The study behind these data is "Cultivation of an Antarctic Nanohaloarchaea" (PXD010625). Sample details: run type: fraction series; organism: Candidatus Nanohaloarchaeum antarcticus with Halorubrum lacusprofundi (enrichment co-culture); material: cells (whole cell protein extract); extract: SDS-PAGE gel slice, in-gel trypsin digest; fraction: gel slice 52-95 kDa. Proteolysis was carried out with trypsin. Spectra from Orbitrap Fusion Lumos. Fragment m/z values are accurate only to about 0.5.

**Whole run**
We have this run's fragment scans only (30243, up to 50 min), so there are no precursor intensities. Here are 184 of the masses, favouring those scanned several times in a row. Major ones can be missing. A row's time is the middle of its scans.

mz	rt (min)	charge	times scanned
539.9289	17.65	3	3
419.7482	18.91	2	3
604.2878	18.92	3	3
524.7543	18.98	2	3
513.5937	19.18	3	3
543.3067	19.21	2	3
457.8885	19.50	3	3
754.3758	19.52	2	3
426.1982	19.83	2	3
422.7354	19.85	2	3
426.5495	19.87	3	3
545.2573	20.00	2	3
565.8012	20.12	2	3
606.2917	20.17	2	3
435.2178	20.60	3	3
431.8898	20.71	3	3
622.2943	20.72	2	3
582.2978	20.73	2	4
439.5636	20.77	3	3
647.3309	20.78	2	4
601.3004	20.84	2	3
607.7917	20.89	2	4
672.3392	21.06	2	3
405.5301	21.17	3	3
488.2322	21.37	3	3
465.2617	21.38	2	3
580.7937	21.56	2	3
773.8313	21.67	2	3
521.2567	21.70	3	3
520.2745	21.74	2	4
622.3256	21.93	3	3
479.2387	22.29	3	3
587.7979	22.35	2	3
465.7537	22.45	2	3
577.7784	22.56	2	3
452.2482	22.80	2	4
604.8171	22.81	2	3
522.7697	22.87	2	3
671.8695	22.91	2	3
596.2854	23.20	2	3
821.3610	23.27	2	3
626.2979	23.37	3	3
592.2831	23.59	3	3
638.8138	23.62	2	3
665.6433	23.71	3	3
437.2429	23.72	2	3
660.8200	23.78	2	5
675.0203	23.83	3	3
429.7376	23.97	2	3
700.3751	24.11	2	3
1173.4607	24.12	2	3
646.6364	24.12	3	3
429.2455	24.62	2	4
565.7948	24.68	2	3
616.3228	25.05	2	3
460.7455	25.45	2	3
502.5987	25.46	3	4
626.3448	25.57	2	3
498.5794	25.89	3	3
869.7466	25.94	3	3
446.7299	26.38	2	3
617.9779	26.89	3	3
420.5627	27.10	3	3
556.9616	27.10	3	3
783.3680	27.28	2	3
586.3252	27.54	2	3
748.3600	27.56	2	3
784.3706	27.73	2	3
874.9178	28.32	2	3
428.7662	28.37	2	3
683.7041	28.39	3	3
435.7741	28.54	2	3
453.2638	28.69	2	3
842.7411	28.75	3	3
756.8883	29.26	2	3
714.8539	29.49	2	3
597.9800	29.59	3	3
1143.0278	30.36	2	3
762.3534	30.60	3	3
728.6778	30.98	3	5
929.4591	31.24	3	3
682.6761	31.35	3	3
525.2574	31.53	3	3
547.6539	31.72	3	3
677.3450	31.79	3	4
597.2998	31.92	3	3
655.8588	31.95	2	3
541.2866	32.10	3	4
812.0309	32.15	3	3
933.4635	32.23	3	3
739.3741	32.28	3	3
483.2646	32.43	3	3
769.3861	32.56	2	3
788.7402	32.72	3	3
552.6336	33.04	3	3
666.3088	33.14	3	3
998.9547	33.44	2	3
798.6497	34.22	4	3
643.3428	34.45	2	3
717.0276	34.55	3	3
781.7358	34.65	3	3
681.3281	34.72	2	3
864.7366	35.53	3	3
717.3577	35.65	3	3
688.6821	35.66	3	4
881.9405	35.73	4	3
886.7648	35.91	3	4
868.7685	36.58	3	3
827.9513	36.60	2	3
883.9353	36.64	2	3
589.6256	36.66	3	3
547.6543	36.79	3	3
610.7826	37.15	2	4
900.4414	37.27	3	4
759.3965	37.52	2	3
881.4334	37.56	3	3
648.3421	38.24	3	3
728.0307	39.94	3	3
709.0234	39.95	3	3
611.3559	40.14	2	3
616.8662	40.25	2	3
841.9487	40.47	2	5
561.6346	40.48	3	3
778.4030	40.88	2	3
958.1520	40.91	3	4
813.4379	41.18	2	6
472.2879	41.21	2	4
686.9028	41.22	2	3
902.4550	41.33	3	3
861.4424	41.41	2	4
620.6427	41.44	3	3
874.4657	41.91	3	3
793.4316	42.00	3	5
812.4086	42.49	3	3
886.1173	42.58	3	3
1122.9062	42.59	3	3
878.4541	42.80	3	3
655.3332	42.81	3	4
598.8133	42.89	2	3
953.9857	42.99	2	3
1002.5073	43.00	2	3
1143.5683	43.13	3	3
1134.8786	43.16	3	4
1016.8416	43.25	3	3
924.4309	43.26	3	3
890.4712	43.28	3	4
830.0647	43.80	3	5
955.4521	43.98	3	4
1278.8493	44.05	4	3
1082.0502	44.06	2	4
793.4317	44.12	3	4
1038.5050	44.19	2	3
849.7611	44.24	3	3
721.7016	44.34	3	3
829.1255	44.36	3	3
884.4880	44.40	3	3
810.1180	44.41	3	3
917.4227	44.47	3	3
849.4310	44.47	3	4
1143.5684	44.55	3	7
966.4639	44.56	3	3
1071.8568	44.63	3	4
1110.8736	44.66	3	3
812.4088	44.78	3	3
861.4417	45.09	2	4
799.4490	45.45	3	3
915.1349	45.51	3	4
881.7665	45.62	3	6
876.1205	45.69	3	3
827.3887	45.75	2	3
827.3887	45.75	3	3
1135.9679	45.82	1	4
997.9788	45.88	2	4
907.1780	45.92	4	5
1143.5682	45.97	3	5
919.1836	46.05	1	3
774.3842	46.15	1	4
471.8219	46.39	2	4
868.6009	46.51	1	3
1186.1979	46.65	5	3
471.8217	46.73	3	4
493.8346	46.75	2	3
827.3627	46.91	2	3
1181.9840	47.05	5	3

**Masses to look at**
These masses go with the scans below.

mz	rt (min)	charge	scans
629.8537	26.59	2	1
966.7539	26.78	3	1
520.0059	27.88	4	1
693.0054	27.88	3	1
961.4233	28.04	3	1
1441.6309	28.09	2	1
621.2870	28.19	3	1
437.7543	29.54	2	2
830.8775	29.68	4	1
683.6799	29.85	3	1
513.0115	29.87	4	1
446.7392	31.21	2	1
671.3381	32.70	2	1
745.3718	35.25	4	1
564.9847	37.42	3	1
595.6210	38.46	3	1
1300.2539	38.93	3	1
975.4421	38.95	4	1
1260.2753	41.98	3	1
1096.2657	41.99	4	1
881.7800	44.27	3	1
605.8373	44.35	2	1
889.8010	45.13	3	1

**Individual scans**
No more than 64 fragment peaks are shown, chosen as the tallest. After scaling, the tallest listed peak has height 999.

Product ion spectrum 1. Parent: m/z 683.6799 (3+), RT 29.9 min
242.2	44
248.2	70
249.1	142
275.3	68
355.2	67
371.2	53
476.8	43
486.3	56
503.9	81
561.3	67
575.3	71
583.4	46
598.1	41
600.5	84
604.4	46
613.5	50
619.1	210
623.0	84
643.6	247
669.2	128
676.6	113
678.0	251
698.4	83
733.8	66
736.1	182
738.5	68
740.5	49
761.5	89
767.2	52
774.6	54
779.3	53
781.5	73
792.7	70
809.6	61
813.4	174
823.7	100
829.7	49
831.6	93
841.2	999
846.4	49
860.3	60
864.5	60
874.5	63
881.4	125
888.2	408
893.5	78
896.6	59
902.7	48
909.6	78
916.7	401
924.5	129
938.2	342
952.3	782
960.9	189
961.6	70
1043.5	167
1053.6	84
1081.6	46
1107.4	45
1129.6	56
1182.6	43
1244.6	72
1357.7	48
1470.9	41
Explained peaks: [(275.3, "y3"), (893.5, "y8"), (503.9, "y9^2+"), (619.1, "y11^2+"), (676.6, "y12^2+"), (371.2, "b3"), (583.4, "b5"), (698.4, "b6"), (813.4, "b7"), (1043.5, "b9"), (738.5, "b12^2+"), (823.7, "b14^2+"), (888.2, "b15^2+"), (916.7, "b16^2+"), (952.3, "b17^2+"), (486.3, "y5-NH3"), (896.6, "b8-H2O"), (678.0, "precursor-H2O^3+")]
Sequence: TLRPDDDTEIYRAVEGAK [almost certain, 99%]

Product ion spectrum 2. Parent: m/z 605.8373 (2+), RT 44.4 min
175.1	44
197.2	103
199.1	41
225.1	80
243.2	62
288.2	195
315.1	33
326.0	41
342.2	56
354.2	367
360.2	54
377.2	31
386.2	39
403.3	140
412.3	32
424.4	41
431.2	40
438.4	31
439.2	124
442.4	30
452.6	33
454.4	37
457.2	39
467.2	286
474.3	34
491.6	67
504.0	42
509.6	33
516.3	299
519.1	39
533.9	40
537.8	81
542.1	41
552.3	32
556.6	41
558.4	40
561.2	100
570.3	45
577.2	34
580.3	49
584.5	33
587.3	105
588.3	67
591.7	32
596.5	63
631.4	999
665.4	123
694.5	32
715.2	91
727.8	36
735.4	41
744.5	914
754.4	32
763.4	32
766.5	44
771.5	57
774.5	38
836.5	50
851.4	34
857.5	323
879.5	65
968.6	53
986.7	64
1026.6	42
Explained peaks: [(175.1, "y1"), (288.2, "y2"), (403.3, "y3"), (516.3, "y4"), (631.4, "y5"), (744.5, "y6"), (857.5, "y7"), (986.7, "y8"), (225.1, "b2"), (354.2, "b3"), (467.2, "b4"), (580.3, "b5"), (386.2, "y3-NH3"), (968.6, "y8-H2O"), (197.2, "a2"), (439.2, "a4")]
Sequence: (pyro)-QIELLDIDLR [almost certain, 99%]

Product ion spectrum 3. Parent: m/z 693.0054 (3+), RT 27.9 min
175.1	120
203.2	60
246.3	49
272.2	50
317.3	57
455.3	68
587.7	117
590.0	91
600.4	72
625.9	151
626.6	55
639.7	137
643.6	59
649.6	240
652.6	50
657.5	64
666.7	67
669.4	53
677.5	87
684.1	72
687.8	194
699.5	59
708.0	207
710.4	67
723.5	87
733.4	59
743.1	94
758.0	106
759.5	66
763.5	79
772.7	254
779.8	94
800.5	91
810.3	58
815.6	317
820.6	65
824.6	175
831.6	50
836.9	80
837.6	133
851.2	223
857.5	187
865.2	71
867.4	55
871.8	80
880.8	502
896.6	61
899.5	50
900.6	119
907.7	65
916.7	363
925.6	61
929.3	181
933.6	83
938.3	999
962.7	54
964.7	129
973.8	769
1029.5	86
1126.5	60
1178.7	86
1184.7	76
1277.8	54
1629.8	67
Explained peaks: [(246.3, "y2"), (317.3, "y3"), (962.7, "y8"), (1178.7, "y10"), (590.0, "y10^2+"), (1277.8, "y11"), (639.7, "y11^2+"), (708.0, "y12^2+"), (772.7, "y13^2+"), (836.9, "y14^2+"), (938.3, "y16^2+"), (625.9, "y16^3+"), (973.8, "y17^2+"), (649.6, "y17^3+"), (203.2, "b2"), (800.5, "b7"), (899.5, "b8"), (743.1, "b13^2+"), (824.6, "b14^2+"), (916.7, "b16^2+"), (763.5, "y13-H2O^2+"), (964.7, "y17-H2O^2+"), (1629.8, "b14-H2O"), (815.6, "b14-H2O^2+"), (175.1, "a2"), (587.7, "y15^3+ or b15^3+"), (880.8, "y15^2+ or b15^2+"), (929.3, "y16-H2O^2+ or y16-NH3^2+")]
Sequence: MADSEEHVTDRVNYLAVK [almost certain, 99%]

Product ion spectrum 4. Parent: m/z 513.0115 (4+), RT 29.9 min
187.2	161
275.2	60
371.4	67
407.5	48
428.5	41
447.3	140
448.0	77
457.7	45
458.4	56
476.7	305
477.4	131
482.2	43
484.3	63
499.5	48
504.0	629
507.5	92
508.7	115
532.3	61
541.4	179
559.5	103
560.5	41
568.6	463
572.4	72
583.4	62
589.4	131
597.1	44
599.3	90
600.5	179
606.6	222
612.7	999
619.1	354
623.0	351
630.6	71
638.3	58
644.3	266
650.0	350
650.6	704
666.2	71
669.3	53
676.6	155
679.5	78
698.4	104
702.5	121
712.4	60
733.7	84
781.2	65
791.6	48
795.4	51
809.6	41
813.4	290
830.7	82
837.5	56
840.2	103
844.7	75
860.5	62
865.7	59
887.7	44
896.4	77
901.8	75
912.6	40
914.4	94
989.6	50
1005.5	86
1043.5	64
The same neutral mass as scan 1, in a different charge state and at about the same time. The peaks in common include scan 1's b5, b6, b7, b9, y3, y9^2+, y11^2+ and y12^2+.
Explained peaks: [(275.2, "y3"), (447.3, "y8^2+"), (504.0, "y9^2+"), (568.6, "y10^2+"), (619.1, "y11^2+"), (676.6, "y12^2+"), (733.7, "y13^2+"), (791.6, "y14^2+"), (840.2, "y15^2+"), (612.7, "y16^3+"), (650.0, "y17^3+"), (371.4, "b3"), (583.4, "b5"), (698.4, "b6"), (813.4, "b7"), (914.4, "b8"), (1043.5, "b9"), (712.4, "y7-H2O"), (559.5, "y10-H2O^2+"), (795.4, "b7-H2O"), (896.4, "b8-H2O"), (187.2, "a2"), (508.7, "precursor-H2O^4+")]
Sequence: TLRPDDDTEIYRAVEGAK [almost certain, 99%]

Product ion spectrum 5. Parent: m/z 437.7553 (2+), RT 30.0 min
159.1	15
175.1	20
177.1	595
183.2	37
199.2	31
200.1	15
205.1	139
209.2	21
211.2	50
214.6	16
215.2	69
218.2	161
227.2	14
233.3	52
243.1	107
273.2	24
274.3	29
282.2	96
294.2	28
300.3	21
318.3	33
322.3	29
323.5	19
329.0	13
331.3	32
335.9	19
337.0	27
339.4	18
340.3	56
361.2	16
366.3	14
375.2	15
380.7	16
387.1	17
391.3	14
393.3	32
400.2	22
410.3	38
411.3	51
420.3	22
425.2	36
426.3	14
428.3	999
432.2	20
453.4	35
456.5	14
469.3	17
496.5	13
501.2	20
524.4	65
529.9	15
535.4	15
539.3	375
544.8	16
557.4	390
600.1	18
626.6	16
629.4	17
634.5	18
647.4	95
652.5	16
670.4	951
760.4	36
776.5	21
Explained peaks: [(218.2, "y2"), (331.3, "y3"), (428.3, "y4"), (557.4, "y5"), (670.4, "y6"), (205.1, "b2"), (318.3, "b3"), (410.3, "y4-H2O"), (411.3, "y4-NH3"), (300.3, "b3-H2O"), (177.1, "a2")]
Sequence: GFIEPIAK [almost certain, 99%]

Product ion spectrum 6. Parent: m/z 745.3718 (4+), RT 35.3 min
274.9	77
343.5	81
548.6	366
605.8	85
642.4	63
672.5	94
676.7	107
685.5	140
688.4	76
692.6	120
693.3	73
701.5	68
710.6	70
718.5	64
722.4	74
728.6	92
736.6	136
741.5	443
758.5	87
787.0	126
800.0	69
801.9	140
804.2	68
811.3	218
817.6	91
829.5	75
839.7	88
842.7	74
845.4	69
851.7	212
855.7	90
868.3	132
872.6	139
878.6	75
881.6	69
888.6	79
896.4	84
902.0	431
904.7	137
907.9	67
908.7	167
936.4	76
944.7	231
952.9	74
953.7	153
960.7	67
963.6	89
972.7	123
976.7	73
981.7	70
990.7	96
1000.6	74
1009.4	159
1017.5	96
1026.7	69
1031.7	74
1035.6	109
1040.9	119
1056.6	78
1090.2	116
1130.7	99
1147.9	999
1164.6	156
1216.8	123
Explained peaks: [(548.6, "y4"), (274.9, "y4^2+"), (685.5, "y5"), (343.5, "y5^2+"), (1000.6, "y8"), (736.6, "y12^2+"), (787.0, "y13^2+"), (851.7, "y14^2+"), (605.8, "y15^3+"), (972.7, "y16^2+"), (944.7, "y24^3+"), (817.6, "b7"), (1035.6, "b9"), (1164.6, "b10"), (1040.9, "b18^2+"), (1090.2, "b19^2+"), (1147.9, "b20^2+"), (811.3, "b21^3+"), (963.6, "y16-H2O^2+"), (728.6, "b6-H2O"), (1017.5, "b9-H2O"), (1031.7, "b18-H2O^2+"), (718.5, "a6")]
Sequence: FEAIREAFAELETERGETVDHPLYR [almost certain, 99%]

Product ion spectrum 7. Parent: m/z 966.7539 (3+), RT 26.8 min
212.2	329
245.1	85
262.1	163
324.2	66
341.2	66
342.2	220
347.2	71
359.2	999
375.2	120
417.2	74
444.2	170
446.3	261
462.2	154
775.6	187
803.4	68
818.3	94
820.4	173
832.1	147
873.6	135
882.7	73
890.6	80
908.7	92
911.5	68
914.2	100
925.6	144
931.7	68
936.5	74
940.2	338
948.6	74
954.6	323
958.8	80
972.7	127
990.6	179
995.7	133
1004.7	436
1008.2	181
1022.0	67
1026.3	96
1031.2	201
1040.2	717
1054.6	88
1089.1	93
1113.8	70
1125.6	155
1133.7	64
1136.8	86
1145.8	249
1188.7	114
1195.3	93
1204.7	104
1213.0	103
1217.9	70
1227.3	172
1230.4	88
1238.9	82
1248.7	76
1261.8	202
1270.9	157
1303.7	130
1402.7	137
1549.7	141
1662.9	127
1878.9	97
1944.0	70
Explained peaks: [(262.1, "y2"), (359.2, "y3"), (446.3, "y4"), (820.4, "y7"), (954.6, "b10"), (1188.7, "b12"), (1303.7, "b13"), (1402.7, "b14"), (1549.7, "b15"), (775.6, "b15^2+"), (1662.9, "b16"), (832.1, "b16^2+"), (882.7, "b17^2+"), (1878.9, "b18"), (940.2, "b18^2+"), (1004.7, "b19^2+"), (1040.2, "b20^2+"), (1145.8, "b22^2+"), (1227.3, "b23^2+"), (1270.9, "b24^2+"), (245.1, "y2-NH3"), (341.2, "y3-H2O"), (342.2, "y3-NH3"), (803.4, "y7-NH3"), (1125.6, "y20-H2O^2+"), (936.5, "b10-H2O"), (995.7, "b19-H2O^2+"), (1031.2, "b20-H2O^2+"), (1136.8, "b22-H2O^2+"), (1261.8, "b24-H2O^2+")]
Sequence: VSSAGQTEGHPHDVM(ox)ITDEAPNYSPNE [almost certain, 99%]

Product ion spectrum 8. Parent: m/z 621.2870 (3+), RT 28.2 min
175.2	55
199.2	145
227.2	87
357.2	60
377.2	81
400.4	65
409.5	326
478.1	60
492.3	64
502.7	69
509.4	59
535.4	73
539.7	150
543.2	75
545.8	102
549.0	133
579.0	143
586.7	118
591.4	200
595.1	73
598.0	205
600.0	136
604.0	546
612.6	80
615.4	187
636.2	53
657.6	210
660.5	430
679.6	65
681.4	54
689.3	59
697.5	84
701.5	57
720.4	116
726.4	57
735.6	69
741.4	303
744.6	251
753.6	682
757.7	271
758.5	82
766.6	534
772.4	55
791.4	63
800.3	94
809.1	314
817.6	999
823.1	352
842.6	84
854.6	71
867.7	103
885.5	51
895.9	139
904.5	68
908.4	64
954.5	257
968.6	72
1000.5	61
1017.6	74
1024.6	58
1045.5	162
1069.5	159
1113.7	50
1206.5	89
Explained peaks: [(175.2, "y1"), (377.2, "y3"), (492.3, "y4"), (591.4, "y5"), (720.4, "y6"), (409.5, "y7^2+"), (954.5, "y8"), (1069.5, "y9"), (535.4, "y9^2+"), (1206.5, "y10"), (604.0, "y10^2+"), (660.5, "y11^2+"), (753.6, "y12^2+"), (545.8, "y13^3+"), (867.7, "y14^2+"), (579.0, "y14^3+"), (895.9, "y15^2+"), (598.0, "y15^3+"), (357.2, "b4"), (543.2, "b5"), (908.4, "b8"), (1045.5, "b9"), (800.3, "y7-NH3"), (744.6, "y12-H2O^2+"), (809.1, "y13-H2O^2+"), (817.6, "y13^2+ or y7"), (615.4, "precursor-H2O^3+")]
Sequence: AGVEWLHDHPEVDSDR [almost certain, 99%]

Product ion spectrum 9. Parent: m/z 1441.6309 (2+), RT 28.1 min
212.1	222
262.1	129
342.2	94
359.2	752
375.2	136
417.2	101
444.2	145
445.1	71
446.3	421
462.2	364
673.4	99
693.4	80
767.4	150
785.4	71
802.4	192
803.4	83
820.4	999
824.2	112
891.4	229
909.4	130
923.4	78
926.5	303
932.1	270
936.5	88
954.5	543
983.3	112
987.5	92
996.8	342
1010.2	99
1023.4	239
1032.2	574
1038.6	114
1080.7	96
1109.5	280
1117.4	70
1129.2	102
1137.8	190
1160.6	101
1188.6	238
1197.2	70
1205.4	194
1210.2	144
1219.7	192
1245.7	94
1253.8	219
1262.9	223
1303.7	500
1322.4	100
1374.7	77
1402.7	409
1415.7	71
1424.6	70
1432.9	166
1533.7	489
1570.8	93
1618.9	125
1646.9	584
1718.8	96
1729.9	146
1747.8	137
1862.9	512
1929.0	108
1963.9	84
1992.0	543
Relative to scan 7, this peptide measures about 15.99 Da lighter. Shared peaks include scan 7's b10, b12, b13, b14, y2, y3, y4 and y7. Moved by the same mass, divided by the ion's charge: scan 7's b15 to 1533.7, b15^2+ to 767.4, b16 to 1646.9, b16^2+ to 824.2, b18 to 1862.9.
Explained peaks: [(262.1, "y2"), (359.2, "y3"), (446.3, "y4"), (820.4, "y7"), (891.4, "y8"), (1929.0, "y17"), (954.5, "b10"), (1188.6, "b12"), (1303.7, "b13"), (1402.7, "b14"), (1533.7, "b15"), (767.4, "b15^2+"), (1646.9, "b16"), (824.2, "b16^2+"), (1747.8, "b17"), (1862.9, "b18"), (932.1, "b18^2+"), (1992.0, "b19"), (996.8, "b19^2+"), (1032.2, "b20^2+"), (1080.7, "b21^2+"), (1137.8, "b22^2+"), (342.2, "y3-NH3"), (802.4, "y7-H2O"), (1117.4, "y10-H2O"), (936.5, "b10-H2O"), (1729.9, "b17-H2O"), (926.5, "a10"), (1160.6, "a12"), (1374.7, "a14"), (1963.9, "a19"), (1432.9, "precursor-H2O^2+")]
Sequence: VSSAGQTEGHPHDVMITDEAPNYSPNE [almost certain, 99%]

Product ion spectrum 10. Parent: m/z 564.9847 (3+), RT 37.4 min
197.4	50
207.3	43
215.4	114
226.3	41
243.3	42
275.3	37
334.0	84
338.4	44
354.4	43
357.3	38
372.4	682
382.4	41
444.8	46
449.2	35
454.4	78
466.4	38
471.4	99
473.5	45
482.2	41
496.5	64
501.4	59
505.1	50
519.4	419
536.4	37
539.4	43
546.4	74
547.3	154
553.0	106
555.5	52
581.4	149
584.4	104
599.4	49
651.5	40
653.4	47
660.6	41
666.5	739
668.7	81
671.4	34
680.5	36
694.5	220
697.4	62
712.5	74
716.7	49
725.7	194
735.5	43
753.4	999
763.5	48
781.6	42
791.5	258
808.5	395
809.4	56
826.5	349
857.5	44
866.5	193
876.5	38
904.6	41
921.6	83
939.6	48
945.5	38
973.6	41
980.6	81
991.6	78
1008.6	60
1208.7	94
Explained peaks: [(275.3, "y3"), (372.4, "y4"), (519.4, "y5"), (666.5, "y6"), (334.0, "y6^2+"), (753.4, "y7"), (866.5, "y8"), (980.6, "y9"), (547.3, "y10^2+"), (1208.7, "y11"), (668.7, "y12^2+"), (725.7, "y13^2+"), (243.3, "b2"), (599.4, "b5"), (712.5, "b6"), (826.5, "b7"), (939.6, "b8"), (501.4, "y5-H2O"), (735.5, "y7-H2O"), (338.4, "b3-H2O"), (466.4, "b4-H2O"), (581.4, "b5-H2O"), (694.5, "b6-H2O"), (808.5, "b7-H2O"), (921.6, "b8-H2O"), (1008.6, "b9-H2O"), (809.4, "b7-H2O 13C")]
Sequence: EILKDINLSFFPGAK isolated at M+1 [almost certain, 99%]

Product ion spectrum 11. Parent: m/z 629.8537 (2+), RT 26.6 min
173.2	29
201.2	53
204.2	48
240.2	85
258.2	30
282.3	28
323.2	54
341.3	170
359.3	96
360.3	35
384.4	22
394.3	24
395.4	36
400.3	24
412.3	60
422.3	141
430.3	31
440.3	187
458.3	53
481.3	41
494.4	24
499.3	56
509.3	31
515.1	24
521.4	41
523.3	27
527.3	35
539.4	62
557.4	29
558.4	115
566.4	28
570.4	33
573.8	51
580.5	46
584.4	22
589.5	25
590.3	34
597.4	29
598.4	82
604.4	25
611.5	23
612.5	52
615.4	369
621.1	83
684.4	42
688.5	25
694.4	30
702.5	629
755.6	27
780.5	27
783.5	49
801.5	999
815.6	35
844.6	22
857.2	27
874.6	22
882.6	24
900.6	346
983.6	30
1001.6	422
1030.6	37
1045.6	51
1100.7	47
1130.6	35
Explained peaks: [(204.2, "y2"), (558.4, "y6"), (615.4, "y7"), (702.5, "y8"), (801.5, "y9"), (900.6, "y10"), (1001.6, "y11"), (1100.7, "y12"), (258.2, "b3"), (359.3, "b4"), (458.3, "b5"), (557.4, "b6"), (597.4, "y7-H2O"), (598.4, "y7-NH3"), (783.5, "y9-H2O"), (882.6, "y10-H2O"), (983.6, "y11-H2O"), (240.2, "b3-H2O"), (341.3, "b4-H2O"), (440.3, "b5-H2O"), (539.4, "b6-H2O"), (780.5, "b9-H2O"), (430.3, "a5"), (621.1, "precursor-H2O^2+")]
Sequence: GTVTVVSGPTGVGK [almost certain, 99%]

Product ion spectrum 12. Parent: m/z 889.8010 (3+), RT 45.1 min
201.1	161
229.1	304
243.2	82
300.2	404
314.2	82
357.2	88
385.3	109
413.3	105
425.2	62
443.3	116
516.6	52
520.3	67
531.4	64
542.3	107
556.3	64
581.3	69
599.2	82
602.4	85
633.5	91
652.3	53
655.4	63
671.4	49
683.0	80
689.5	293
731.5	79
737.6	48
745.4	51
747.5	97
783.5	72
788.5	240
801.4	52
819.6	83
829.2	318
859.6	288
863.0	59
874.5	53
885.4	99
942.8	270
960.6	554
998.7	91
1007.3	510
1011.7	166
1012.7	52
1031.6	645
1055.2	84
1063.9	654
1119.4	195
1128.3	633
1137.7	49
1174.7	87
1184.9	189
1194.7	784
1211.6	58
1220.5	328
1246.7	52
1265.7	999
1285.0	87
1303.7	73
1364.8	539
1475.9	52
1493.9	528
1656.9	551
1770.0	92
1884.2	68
Explained peaks: [(531.4, "y4"), (602.4, "y5"), (689.5, "y6"), (788.5, "y7"), (859.6, "y8"), (960.6, "y9"), (1031.6, "y10"), (516.6, "y10^2+"), (1194.7, "y11"), (1265.7, "y12"), (633.5, "y12^2+"), (1364.8, "y13"), (683.0, "y13^2+"), (1493.9, "y14"), (747.5, "y14^2+"), (1656.9, "y15"), (829.2, "y15^2+"), (1770.0, "y16"), (885.4, "y16^2+"), (1884.2, "y17"), (942.8, "y17^2+"), (1007.3, "y18^2+"), (1063.9, "y19^2+"), (1128.3, "y20^2+"), (1184.9, "y21^2+"), (1220.5, "y22^2+"), (1285.0, "y23^2+"), (229.1, "b2"), (300.2, "b3"), (413.3, "b4"), (542.3, "b5"), (655.4, "b6"), (1011.7, "b9"), (1174.7, "b10"), (1303.7, "b11"), (737.6, "b13^2+"), (671.4, "y6-H2O"), (1475.9, "y14-H2O"), (1119.4, "y20-H2O^2+"), (201.1, "a2"), (385.3, "a4"), (1012.7, "b9 13C")]
Sequence: VEALELENLYEVAYATAVSAVERK [almost certain, 99%]

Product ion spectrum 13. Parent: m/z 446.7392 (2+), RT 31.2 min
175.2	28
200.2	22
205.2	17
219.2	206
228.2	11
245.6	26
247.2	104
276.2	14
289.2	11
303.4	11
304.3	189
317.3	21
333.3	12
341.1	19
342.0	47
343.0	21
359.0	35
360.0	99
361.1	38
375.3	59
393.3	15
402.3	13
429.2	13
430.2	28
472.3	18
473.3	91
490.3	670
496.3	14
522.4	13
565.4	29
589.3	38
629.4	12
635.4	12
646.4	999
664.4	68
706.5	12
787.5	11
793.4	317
Explained peaks: [(175.2, "y1"), (393.3, "y3"), (490.3, "y4"), (245.6, "y4^2+"), (589.3, "y5"), (646.4, "y6"), (793.4, "y7"), (247.2, "b2"), (304.3, "b3"), (473.3, "y4-NH3"), (219.2, "a2")]
Sequence: VFGVPSMR [almost certain, 99%]

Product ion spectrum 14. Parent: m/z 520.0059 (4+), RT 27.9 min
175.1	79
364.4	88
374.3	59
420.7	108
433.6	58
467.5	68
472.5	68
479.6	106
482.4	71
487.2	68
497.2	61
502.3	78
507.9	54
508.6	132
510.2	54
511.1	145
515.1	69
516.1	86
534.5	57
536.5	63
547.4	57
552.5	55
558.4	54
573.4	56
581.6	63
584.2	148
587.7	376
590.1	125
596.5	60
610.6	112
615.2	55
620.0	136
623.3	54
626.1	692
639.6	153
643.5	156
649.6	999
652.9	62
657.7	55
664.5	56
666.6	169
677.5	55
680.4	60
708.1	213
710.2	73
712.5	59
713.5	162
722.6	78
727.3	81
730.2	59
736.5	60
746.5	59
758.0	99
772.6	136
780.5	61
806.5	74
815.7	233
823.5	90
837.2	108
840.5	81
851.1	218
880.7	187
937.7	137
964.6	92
The same neutral mass as scan 3, in a different charge state and at about the same time. Recurring here: scan 3's y10^2+, y11^2+, y12^2+, y13^2+, y14^2+, y16^3+ and y17^3+.
Explained peaks: [(806.5, "y7"), (590.1, "y10^2+"), (639.6, "y11^2+"), (708.1, "y12^2+"), (772.6, "y13^2+"), (837.2, "y14^2+"), (626.1, "y16^3+"), (649.6, "y17^3+"), (964.6, "y17-H2O^2+"), (516.1, "b5-H2O"), (175.1, "a2"), (587.7, "b15^3+ or y15^3+"), (880.7, "y15^2+ or b15^2+")]
Sequence: MADSEEHVTDRVNYLAVK [almost certain, 98%]

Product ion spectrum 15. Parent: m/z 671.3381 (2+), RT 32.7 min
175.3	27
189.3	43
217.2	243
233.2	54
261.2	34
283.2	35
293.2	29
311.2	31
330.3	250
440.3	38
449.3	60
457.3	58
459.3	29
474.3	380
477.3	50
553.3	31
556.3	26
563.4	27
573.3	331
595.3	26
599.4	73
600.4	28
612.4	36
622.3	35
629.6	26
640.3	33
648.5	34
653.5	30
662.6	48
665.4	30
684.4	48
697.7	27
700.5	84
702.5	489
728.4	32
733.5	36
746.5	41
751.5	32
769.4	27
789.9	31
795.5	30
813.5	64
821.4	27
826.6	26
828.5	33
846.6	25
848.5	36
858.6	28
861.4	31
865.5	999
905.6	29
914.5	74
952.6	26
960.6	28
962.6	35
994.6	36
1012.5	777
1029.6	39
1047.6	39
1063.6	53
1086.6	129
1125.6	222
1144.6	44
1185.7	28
Explained peaks: [(175.3, "y1"), (474.3, "y4"), (573.3, "y5"), (702.5, "y6"), (865.5, "y7"), (1012.5, "y8"), (1125.6, "y9"), (563.4, "y9^2+"), (217.2, "b2"), (330.3, "b3"), (477.3, "b4"), (640.3, "b5"), (769.4, "b6"), (457.3, "y4-NH3"), (684.4, "y6-H2O"), (848.5, "y7-NH3"), (994.6, "y8-H2O"), (459.3, "b4-H2O"), (622.3, "b5-H2O"), (751.5, "b6-H2O"), (449.3, "a4"), (612.4, "a5")]
Sequence: SELFYEVPTTR [almost certain, 99%]

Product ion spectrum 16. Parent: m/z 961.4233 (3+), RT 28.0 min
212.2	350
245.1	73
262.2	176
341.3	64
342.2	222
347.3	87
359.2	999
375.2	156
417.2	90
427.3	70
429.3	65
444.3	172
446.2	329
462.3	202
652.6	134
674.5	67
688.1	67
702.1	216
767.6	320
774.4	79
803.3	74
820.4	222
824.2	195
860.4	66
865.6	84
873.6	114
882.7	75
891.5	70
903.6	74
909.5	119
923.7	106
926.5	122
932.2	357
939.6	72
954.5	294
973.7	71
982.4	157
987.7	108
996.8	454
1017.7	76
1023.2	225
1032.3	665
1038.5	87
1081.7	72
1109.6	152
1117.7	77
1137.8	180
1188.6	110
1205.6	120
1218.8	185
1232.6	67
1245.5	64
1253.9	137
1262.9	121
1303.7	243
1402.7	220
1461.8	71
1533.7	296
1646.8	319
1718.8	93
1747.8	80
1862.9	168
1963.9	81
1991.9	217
The same neutral mass as scan 9, in a different charge state and at about the same time. The peaks in common include scan 9's b19^2+, b20^2+, b22^2+, y2, y3, y4, y7 and y8.
Explained peaks: [(262.2, "y2"), (359.2, "y3"), (446.2, "y4"), (820.4, "y7"), (891.5, "y8"), (954.5, "b10"), (1188.6, "b12"), (1303.7, "b13"), (652.6, "b13^2+"), (1402.7, "b14"), (702.1, "b14^2+"), (1533.7, "b15"), (767.6, "b15^2+"), (1646.8, "b16"), (824.2, "b16^2+"), (1747.8, "b17"), (1862.9, "b18"), (932.2, "b18^2+"), (1991.9, "b19"), (996.8, "b19^2+"), (1032.3, "b20^2+"), (1137.8, "b22^2+"), (1262.9, "b24^2+"), (245.1, "y2-NH3"), (341.3, "y3-H2O"), (342.2, "y3-NH3"), (429.3, "y4-NH3"), (803.3, "y7-NH3"), (865.6, "b17-H2O^2+"), (987.7, "b19-H2O^2+"), (1023.2, "b20-H2O^2+"), (1253.9, "b24-H2O^2+"), (926.5, "a10"), (1963.9, "a19")]
Sequence: VSSAGQTEGHPHDVMITDEAPNYSPNE [almost certain, 99%]

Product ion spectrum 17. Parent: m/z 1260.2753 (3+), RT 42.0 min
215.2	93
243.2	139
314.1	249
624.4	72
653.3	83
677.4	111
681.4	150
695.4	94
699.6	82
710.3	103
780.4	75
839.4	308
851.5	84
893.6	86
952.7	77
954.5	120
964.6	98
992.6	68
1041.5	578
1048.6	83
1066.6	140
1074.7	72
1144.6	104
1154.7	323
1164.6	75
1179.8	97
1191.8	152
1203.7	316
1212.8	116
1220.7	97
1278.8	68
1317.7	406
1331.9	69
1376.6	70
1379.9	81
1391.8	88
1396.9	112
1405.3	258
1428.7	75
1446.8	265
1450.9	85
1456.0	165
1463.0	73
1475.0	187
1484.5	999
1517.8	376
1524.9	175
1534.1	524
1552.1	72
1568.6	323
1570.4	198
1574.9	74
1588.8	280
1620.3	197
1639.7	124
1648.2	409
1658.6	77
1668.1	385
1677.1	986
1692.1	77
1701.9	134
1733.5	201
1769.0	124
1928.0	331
Explained peaks: [(710.3, "y6"), (839.4, "y7"), (954.5, "y8"), (1041.5, "y9"), (1154.7, "y10"), (1317.7, "y11"), (1446.8, "y12"), (1517.8, "y13"), (1588.8, "y14"), (1701.9, "y15"), (1928.0, "y17"), (964.6, "y17^2+"), (1212.8, "y21^2+"), (1376.6, "y24^2+"), (1405.3, "y25^2+"), (1456.0, "y26^2+"), (1484.5, "y27^2+"), (1534.1, "y28^2+"), (1648.2, "y31^2+"), (1677.1, "y32^2+"), (1733.5, "y33^2+"), (1769.0, "y34^2+"), (1179.8, "y34^3+"), (243.2, "b2"), (314.1, "b3"), (1428.7, "y12-H2O"), (1203.7, "y21-H2O^2+"), (1524.9, "y28-H2O^2+"), (1668.1, "y32-H2O^2+"), (624.4, "b7-H2O"), (695.4, "b8-H2O"), (952.7, "b11-H2O"), (215.2, "a2"), (851.5, "b10-H2O or y15^2+")]
Sequence: ELALGGTAVGTGLNTHPDFPELAAEYISDETGTEFR [almost certain, 99%]

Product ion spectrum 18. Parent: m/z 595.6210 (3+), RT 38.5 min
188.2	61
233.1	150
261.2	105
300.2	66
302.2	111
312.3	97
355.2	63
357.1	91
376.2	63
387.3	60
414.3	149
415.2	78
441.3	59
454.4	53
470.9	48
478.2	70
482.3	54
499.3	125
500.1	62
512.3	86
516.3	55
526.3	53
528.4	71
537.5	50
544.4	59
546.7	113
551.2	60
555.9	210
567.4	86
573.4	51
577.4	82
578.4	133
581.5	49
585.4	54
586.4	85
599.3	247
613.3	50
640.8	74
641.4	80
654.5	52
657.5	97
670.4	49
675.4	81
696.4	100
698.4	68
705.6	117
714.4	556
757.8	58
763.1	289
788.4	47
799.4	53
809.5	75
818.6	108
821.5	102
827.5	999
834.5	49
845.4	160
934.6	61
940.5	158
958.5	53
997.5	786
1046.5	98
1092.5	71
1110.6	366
Explained peaks: [(312.3, "y2"), (441.3, "y3"), (512.3, "y4"), (599.3, "y5"), (300.2, "y5^2+"), (714.4, "y6"), (940.5, "y8"), (997.5, "y9"), (499.3, "y9^2+"), (1110.6, "y10"), (555.9, "y10^2+"), (640.8, "y12^2+"), (705.6, "y13^2+"), (763.1, "y14^2+"), (261.2, "b2"), (376.2, "b3"), (675.4, "b6"), (788.4, "b7"), (845.4, "b8"), (958.5, "b9"), (809.5, "y7-H2O"), (818.6, "y15-H2O^2+"), (233.1, "a2"), (414.3, "b8-H2O^2+ or y7^2+"), (696.4, "y6-H2O or y13-H2O^2+"), (827.5, "y7 or y15^2+")]
Sequence: MEDEGLLGILDSAEHR [almost certain, 99%]

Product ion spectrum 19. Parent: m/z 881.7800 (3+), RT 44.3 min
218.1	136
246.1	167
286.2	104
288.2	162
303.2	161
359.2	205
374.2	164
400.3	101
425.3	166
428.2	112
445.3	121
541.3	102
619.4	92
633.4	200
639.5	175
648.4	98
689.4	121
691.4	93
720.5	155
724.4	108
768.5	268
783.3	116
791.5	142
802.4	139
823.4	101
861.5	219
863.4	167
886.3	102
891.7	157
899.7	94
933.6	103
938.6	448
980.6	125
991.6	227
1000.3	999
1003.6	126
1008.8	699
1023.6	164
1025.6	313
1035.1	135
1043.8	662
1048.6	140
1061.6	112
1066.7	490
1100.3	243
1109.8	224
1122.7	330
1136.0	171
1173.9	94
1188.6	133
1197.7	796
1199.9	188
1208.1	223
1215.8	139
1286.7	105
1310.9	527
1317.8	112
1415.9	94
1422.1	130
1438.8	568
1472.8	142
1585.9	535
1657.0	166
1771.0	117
Explained peaks: [(288.2, "y2"), (425.3, "y3"), (639.5, "y5"), (768.5, "y6"), (938.6, "y8"), (1066.7, "y9"), (1197.7, "y10"), (1310.9, "y11"), (1438.8, "y12"), (1585.9, "y13"), (1657.0, "y14"), (1771.0, "y15"), (886.3, "y15^2+"), (1000.3, "y17^2+"), (1043.8, "y18^2+"), (1100.3, "y19^2+"), (1136.0, "y20^2+"), (1199.9, "y22^2+"), (246.1, "b2"), (303.2, "b3"), (374.2, "b4"), (445.3, "b5"), (1048.6, "y9-H2O"), (286.2, "b3-NH3"), (428.2, "b5-NH3"), (541.3, "b6-NH3"), (1188.6, "b12-NH3"), (218.1, "a2")]
Sequence: NMGAALSPMNAFQLMQGIETLHLR [almost certain, 99%]

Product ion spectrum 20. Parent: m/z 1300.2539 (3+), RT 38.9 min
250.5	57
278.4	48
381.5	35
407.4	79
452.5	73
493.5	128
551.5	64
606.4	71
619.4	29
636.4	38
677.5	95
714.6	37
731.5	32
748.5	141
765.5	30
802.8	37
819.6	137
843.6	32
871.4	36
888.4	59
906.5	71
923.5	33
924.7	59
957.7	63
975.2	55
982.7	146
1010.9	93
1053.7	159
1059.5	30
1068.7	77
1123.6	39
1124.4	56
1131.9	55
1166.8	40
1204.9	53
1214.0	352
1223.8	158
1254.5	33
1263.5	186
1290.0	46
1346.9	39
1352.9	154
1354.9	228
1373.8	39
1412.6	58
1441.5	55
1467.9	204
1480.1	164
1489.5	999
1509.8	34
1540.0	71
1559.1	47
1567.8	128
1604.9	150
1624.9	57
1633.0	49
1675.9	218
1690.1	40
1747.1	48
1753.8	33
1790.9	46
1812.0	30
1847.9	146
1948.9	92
Explained peaks: [(493.5, "y4"), (606.4, "y5"), (677.5, "y6"), (748.5, "y7"), (819.6, "y8"), (982.7, "y9"), (1053.7, "y10"), (1166.8, "y11"), (1223.8, "y12"), (1352.9, "y13"), (1467.9, "y14"), (1604.9, "y15"), (1675.9, "y16"), (1790.9, "y17"), (1847.9, "y18"), (924.7, "y18^2+"), (1948.9, "y19"), (975.2, "y19^2+"), (1010.9, "y20^2+"), (1214.0, "y23^2+"), (1263.5, "y24^2+"), (1690.1, "y33^2+"), (1747.1, "y34^2+"), (407.4, "b3"), (636.4, "b5"), (765.5, "b6"), (923.5, "b8"), (731.5, "y7-NH3"), (1480.1, "y29-H2O^2+"), (1559.1, "y31-H2O^2+"), (619.4, "b5-NH3"), (906.5, "b8-NH3")]
Sequence: NYENDEGTPGLLAVYQDATGDAHDEGLAYAAAIGC(cam)TR [almost certain, 99%]

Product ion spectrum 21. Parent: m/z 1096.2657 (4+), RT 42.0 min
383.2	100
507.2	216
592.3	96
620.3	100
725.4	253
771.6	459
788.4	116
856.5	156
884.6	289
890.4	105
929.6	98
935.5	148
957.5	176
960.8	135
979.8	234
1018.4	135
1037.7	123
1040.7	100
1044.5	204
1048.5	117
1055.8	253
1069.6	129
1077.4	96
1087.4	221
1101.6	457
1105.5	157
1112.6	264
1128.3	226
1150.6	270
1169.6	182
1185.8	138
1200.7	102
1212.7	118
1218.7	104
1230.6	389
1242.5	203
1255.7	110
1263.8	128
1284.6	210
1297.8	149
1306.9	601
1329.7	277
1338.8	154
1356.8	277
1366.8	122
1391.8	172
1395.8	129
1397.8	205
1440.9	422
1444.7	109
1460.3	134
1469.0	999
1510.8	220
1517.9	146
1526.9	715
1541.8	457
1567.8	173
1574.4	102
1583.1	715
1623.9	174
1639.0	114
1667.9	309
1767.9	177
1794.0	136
Explained peaks: [(383.2, "y3"), (725.4, "y6"), (856.5, "y7"), (957.5, "y8"), (1044.5, "y9"), (1101.6, "y10"), (1230.6, "y11"), (1329.7, "y12"), (1444.7, "y13"), (1541.8, "y14"), (771.6, "y14^2+"), (1767.9, "y16"), (884.6, "y16^2+"), (1128.3, "y20^2+"), (1185.8, "y21^2+"), (1242.5, "y22^2+"), (1306.9, "y23^2+"), (1391.8, "y25^2+"), (960.8, "y26^3+"), (1469.0, "y27^2+"), (979.8, "y27^3+"), (1583.1, "y29^2+"), (1667.9, "y31^2+"), (507.2, "b4"), (620.3, "b5"), (935.5, "b8"), (1048.5, "b9"), (1105.5, "b10"), (1218.7, "b11"), (1356.8, "b25^2+"), (1297.8, "y23-H2O^2+"), (1087.4, "b10-H2O"), (1567.8, "b29-H2O^2+"), (1055.8, "b20-H2O^2+ or y29^3+")]
Sequence: FDDEIEDALGILDGPAVELDRTTEPEPDVEGSTMGWVAHR [almost certain, 99%]

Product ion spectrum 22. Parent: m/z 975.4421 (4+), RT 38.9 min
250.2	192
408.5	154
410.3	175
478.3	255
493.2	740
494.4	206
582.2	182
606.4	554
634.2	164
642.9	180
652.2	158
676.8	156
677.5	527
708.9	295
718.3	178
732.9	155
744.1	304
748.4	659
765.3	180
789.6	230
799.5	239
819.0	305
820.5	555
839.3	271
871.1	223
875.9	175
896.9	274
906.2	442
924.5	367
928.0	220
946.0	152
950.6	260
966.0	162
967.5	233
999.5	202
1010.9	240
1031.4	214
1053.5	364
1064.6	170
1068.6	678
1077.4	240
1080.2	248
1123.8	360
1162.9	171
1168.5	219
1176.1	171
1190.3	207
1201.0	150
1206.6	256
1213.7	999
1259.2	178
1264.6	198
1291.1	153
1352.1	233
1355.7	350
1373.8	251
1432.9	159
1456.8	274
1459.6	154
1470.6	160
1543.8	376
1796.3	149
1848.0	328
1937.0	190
The same neutral mass as scan 20, at another charge and at about the same time. Recurring here: that scan's y5, y6, y7, y10, y18, y18^2+, y20^2+ and y23^2+.
Explained peaks: [(493.2, "y4"), (606.4, "y5"), (677.5, "y6"), (748.4, "y7"), (410.3, "y8^2+"), (1053.5, "y10"), (676.8, "y13^2+"), (1848.0, "y18"), (924.5, "y18^2+"), (1010.9, "y20^2+"), (1213.7, "y23^2+"), (765.3, "b6"), (1077.4, "b10"), (1190.3, "b11"), (819.0, "b15^2+"), (1459.6, "b28^2+"), (1206.6, "y12-NH3"), (966.0, "y19-H2O^2+"), (1456.8, "b14-NH3"), (250.2, "a2"), (494.4, "y4 13C")]
Sequence: NYENDEGTPGLLAVYQDATGDAHDEGLAYAAAIGC(cam)TR [highly likely, 90%]

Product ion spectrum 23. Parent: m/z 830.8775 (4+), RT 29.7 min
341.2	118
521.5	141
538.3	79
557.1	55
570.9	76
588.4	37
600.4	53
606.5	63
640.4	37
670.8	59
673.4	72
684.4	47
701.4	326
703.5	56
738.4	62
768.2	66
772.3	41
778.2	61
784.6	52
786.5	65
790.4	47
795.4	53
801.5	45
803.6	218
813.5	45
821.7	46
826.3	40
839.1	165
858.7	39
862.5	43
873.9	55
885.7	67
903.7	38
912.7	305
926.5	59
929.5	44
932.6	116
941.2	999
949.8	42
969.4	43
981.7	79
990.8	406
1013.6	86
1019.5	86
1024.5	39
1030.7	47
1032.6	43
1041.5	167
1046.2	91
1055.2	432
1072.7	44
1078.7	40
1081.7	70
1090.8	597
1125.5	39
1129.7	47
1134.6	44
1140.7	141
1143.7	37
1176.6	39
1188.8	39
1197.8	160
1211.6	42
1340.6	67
Explained peaks: [(588.4, "y5"), (932.6, "y8"), (1019.5, "y9"), (1134.6, "y10"), (839.1, "y15^2+"), (912.7, "y16^2+"), (941.2, "y17^2+"), (990.8, "y18^2+"), (1055.2, "y19^2+"), (1090.8, "y20^2+"), (1197.8, "y22^2+"), (538.3, "b5"), (701.4, "b6"), (926.5, "b8"), (1041.5, "b9"), (521.5, "b9^2+"), (570.9, "b10^2+"), (1211.6, "b11"), (1340.6, "b12"), (786.5, "y7-NH3"), (1046.2, "y19-H2O^2+"), (684.4, "b6-NH3"), (1024.5, "b9-NH3"), (673.4, "a6"), (1013.6, "a9"), (803.6, "y7 or y14^2+")]
Sequence: NTHNAYPQDVAEVGFAAERDDSENTNVAER isolated at M+1 [almost certain, 99%]

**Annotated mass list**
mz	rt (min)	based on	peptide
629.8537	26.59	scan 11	GTVTVVSGPTGVGK
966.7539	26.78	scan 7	VSSAGQTEGHPHDVM(ox)ITDEAPNYSPNE
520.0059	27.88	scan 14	MADSEEHVTDRVNYLAVK
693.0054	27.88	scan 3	MADSEEHVTDRVNYLAVK
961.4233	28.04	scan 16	VSSAGQTEGHPHDVMITDEAPNYSPNE
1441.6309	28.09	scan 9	VSSAGQTEGHPHDVMITDEAPNYSPNE
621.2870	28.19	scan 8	AGVEWLHDHPEVDSDR
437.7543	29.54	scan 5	GFIEPIAK
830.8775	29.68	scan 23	NTHNAYPQDVAEVGFAAERDDSENTNVAER isolated at M+1
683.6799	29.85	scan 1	TLRPDDDTEIYRAVEGAK
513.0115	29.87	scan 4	TLRPDDDTEIYRAVEGAK
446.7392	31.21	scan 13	VFGVPSMR
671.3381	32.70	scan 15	SELFYEVPTTR
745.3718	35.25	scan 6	FEAIREAFAELETERGETVDHPLYR
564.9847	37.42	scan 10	EILKDINLSFFPGAK isolated at M+1
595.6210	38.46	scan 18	MEDEGLLGILDSAEHR
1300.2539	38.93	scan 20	NYENDEGTPGLLAVYQDATGDAHDEGLAYAAAIGC(cam)TR
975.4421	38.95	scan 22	NYENDEGTPGLLAVYQDATGDAHDEGLAYAAAIGC(cam)TR
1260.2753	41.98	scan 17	ELALGGTAVGTGLNTHPDFPELAAEYISDETGTEFR
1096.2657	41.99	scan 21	FDDEIEDALGILDGPAVELDRTTEPEPDVEGSTMGWVAHR
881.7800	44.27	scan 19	NMGAALSPMNAFQLMQGIETLHLR
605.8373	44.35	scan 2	(pyro)-QIELLDIDLR
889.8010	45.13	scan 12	VEALELENLYEVAYATAVSAVERK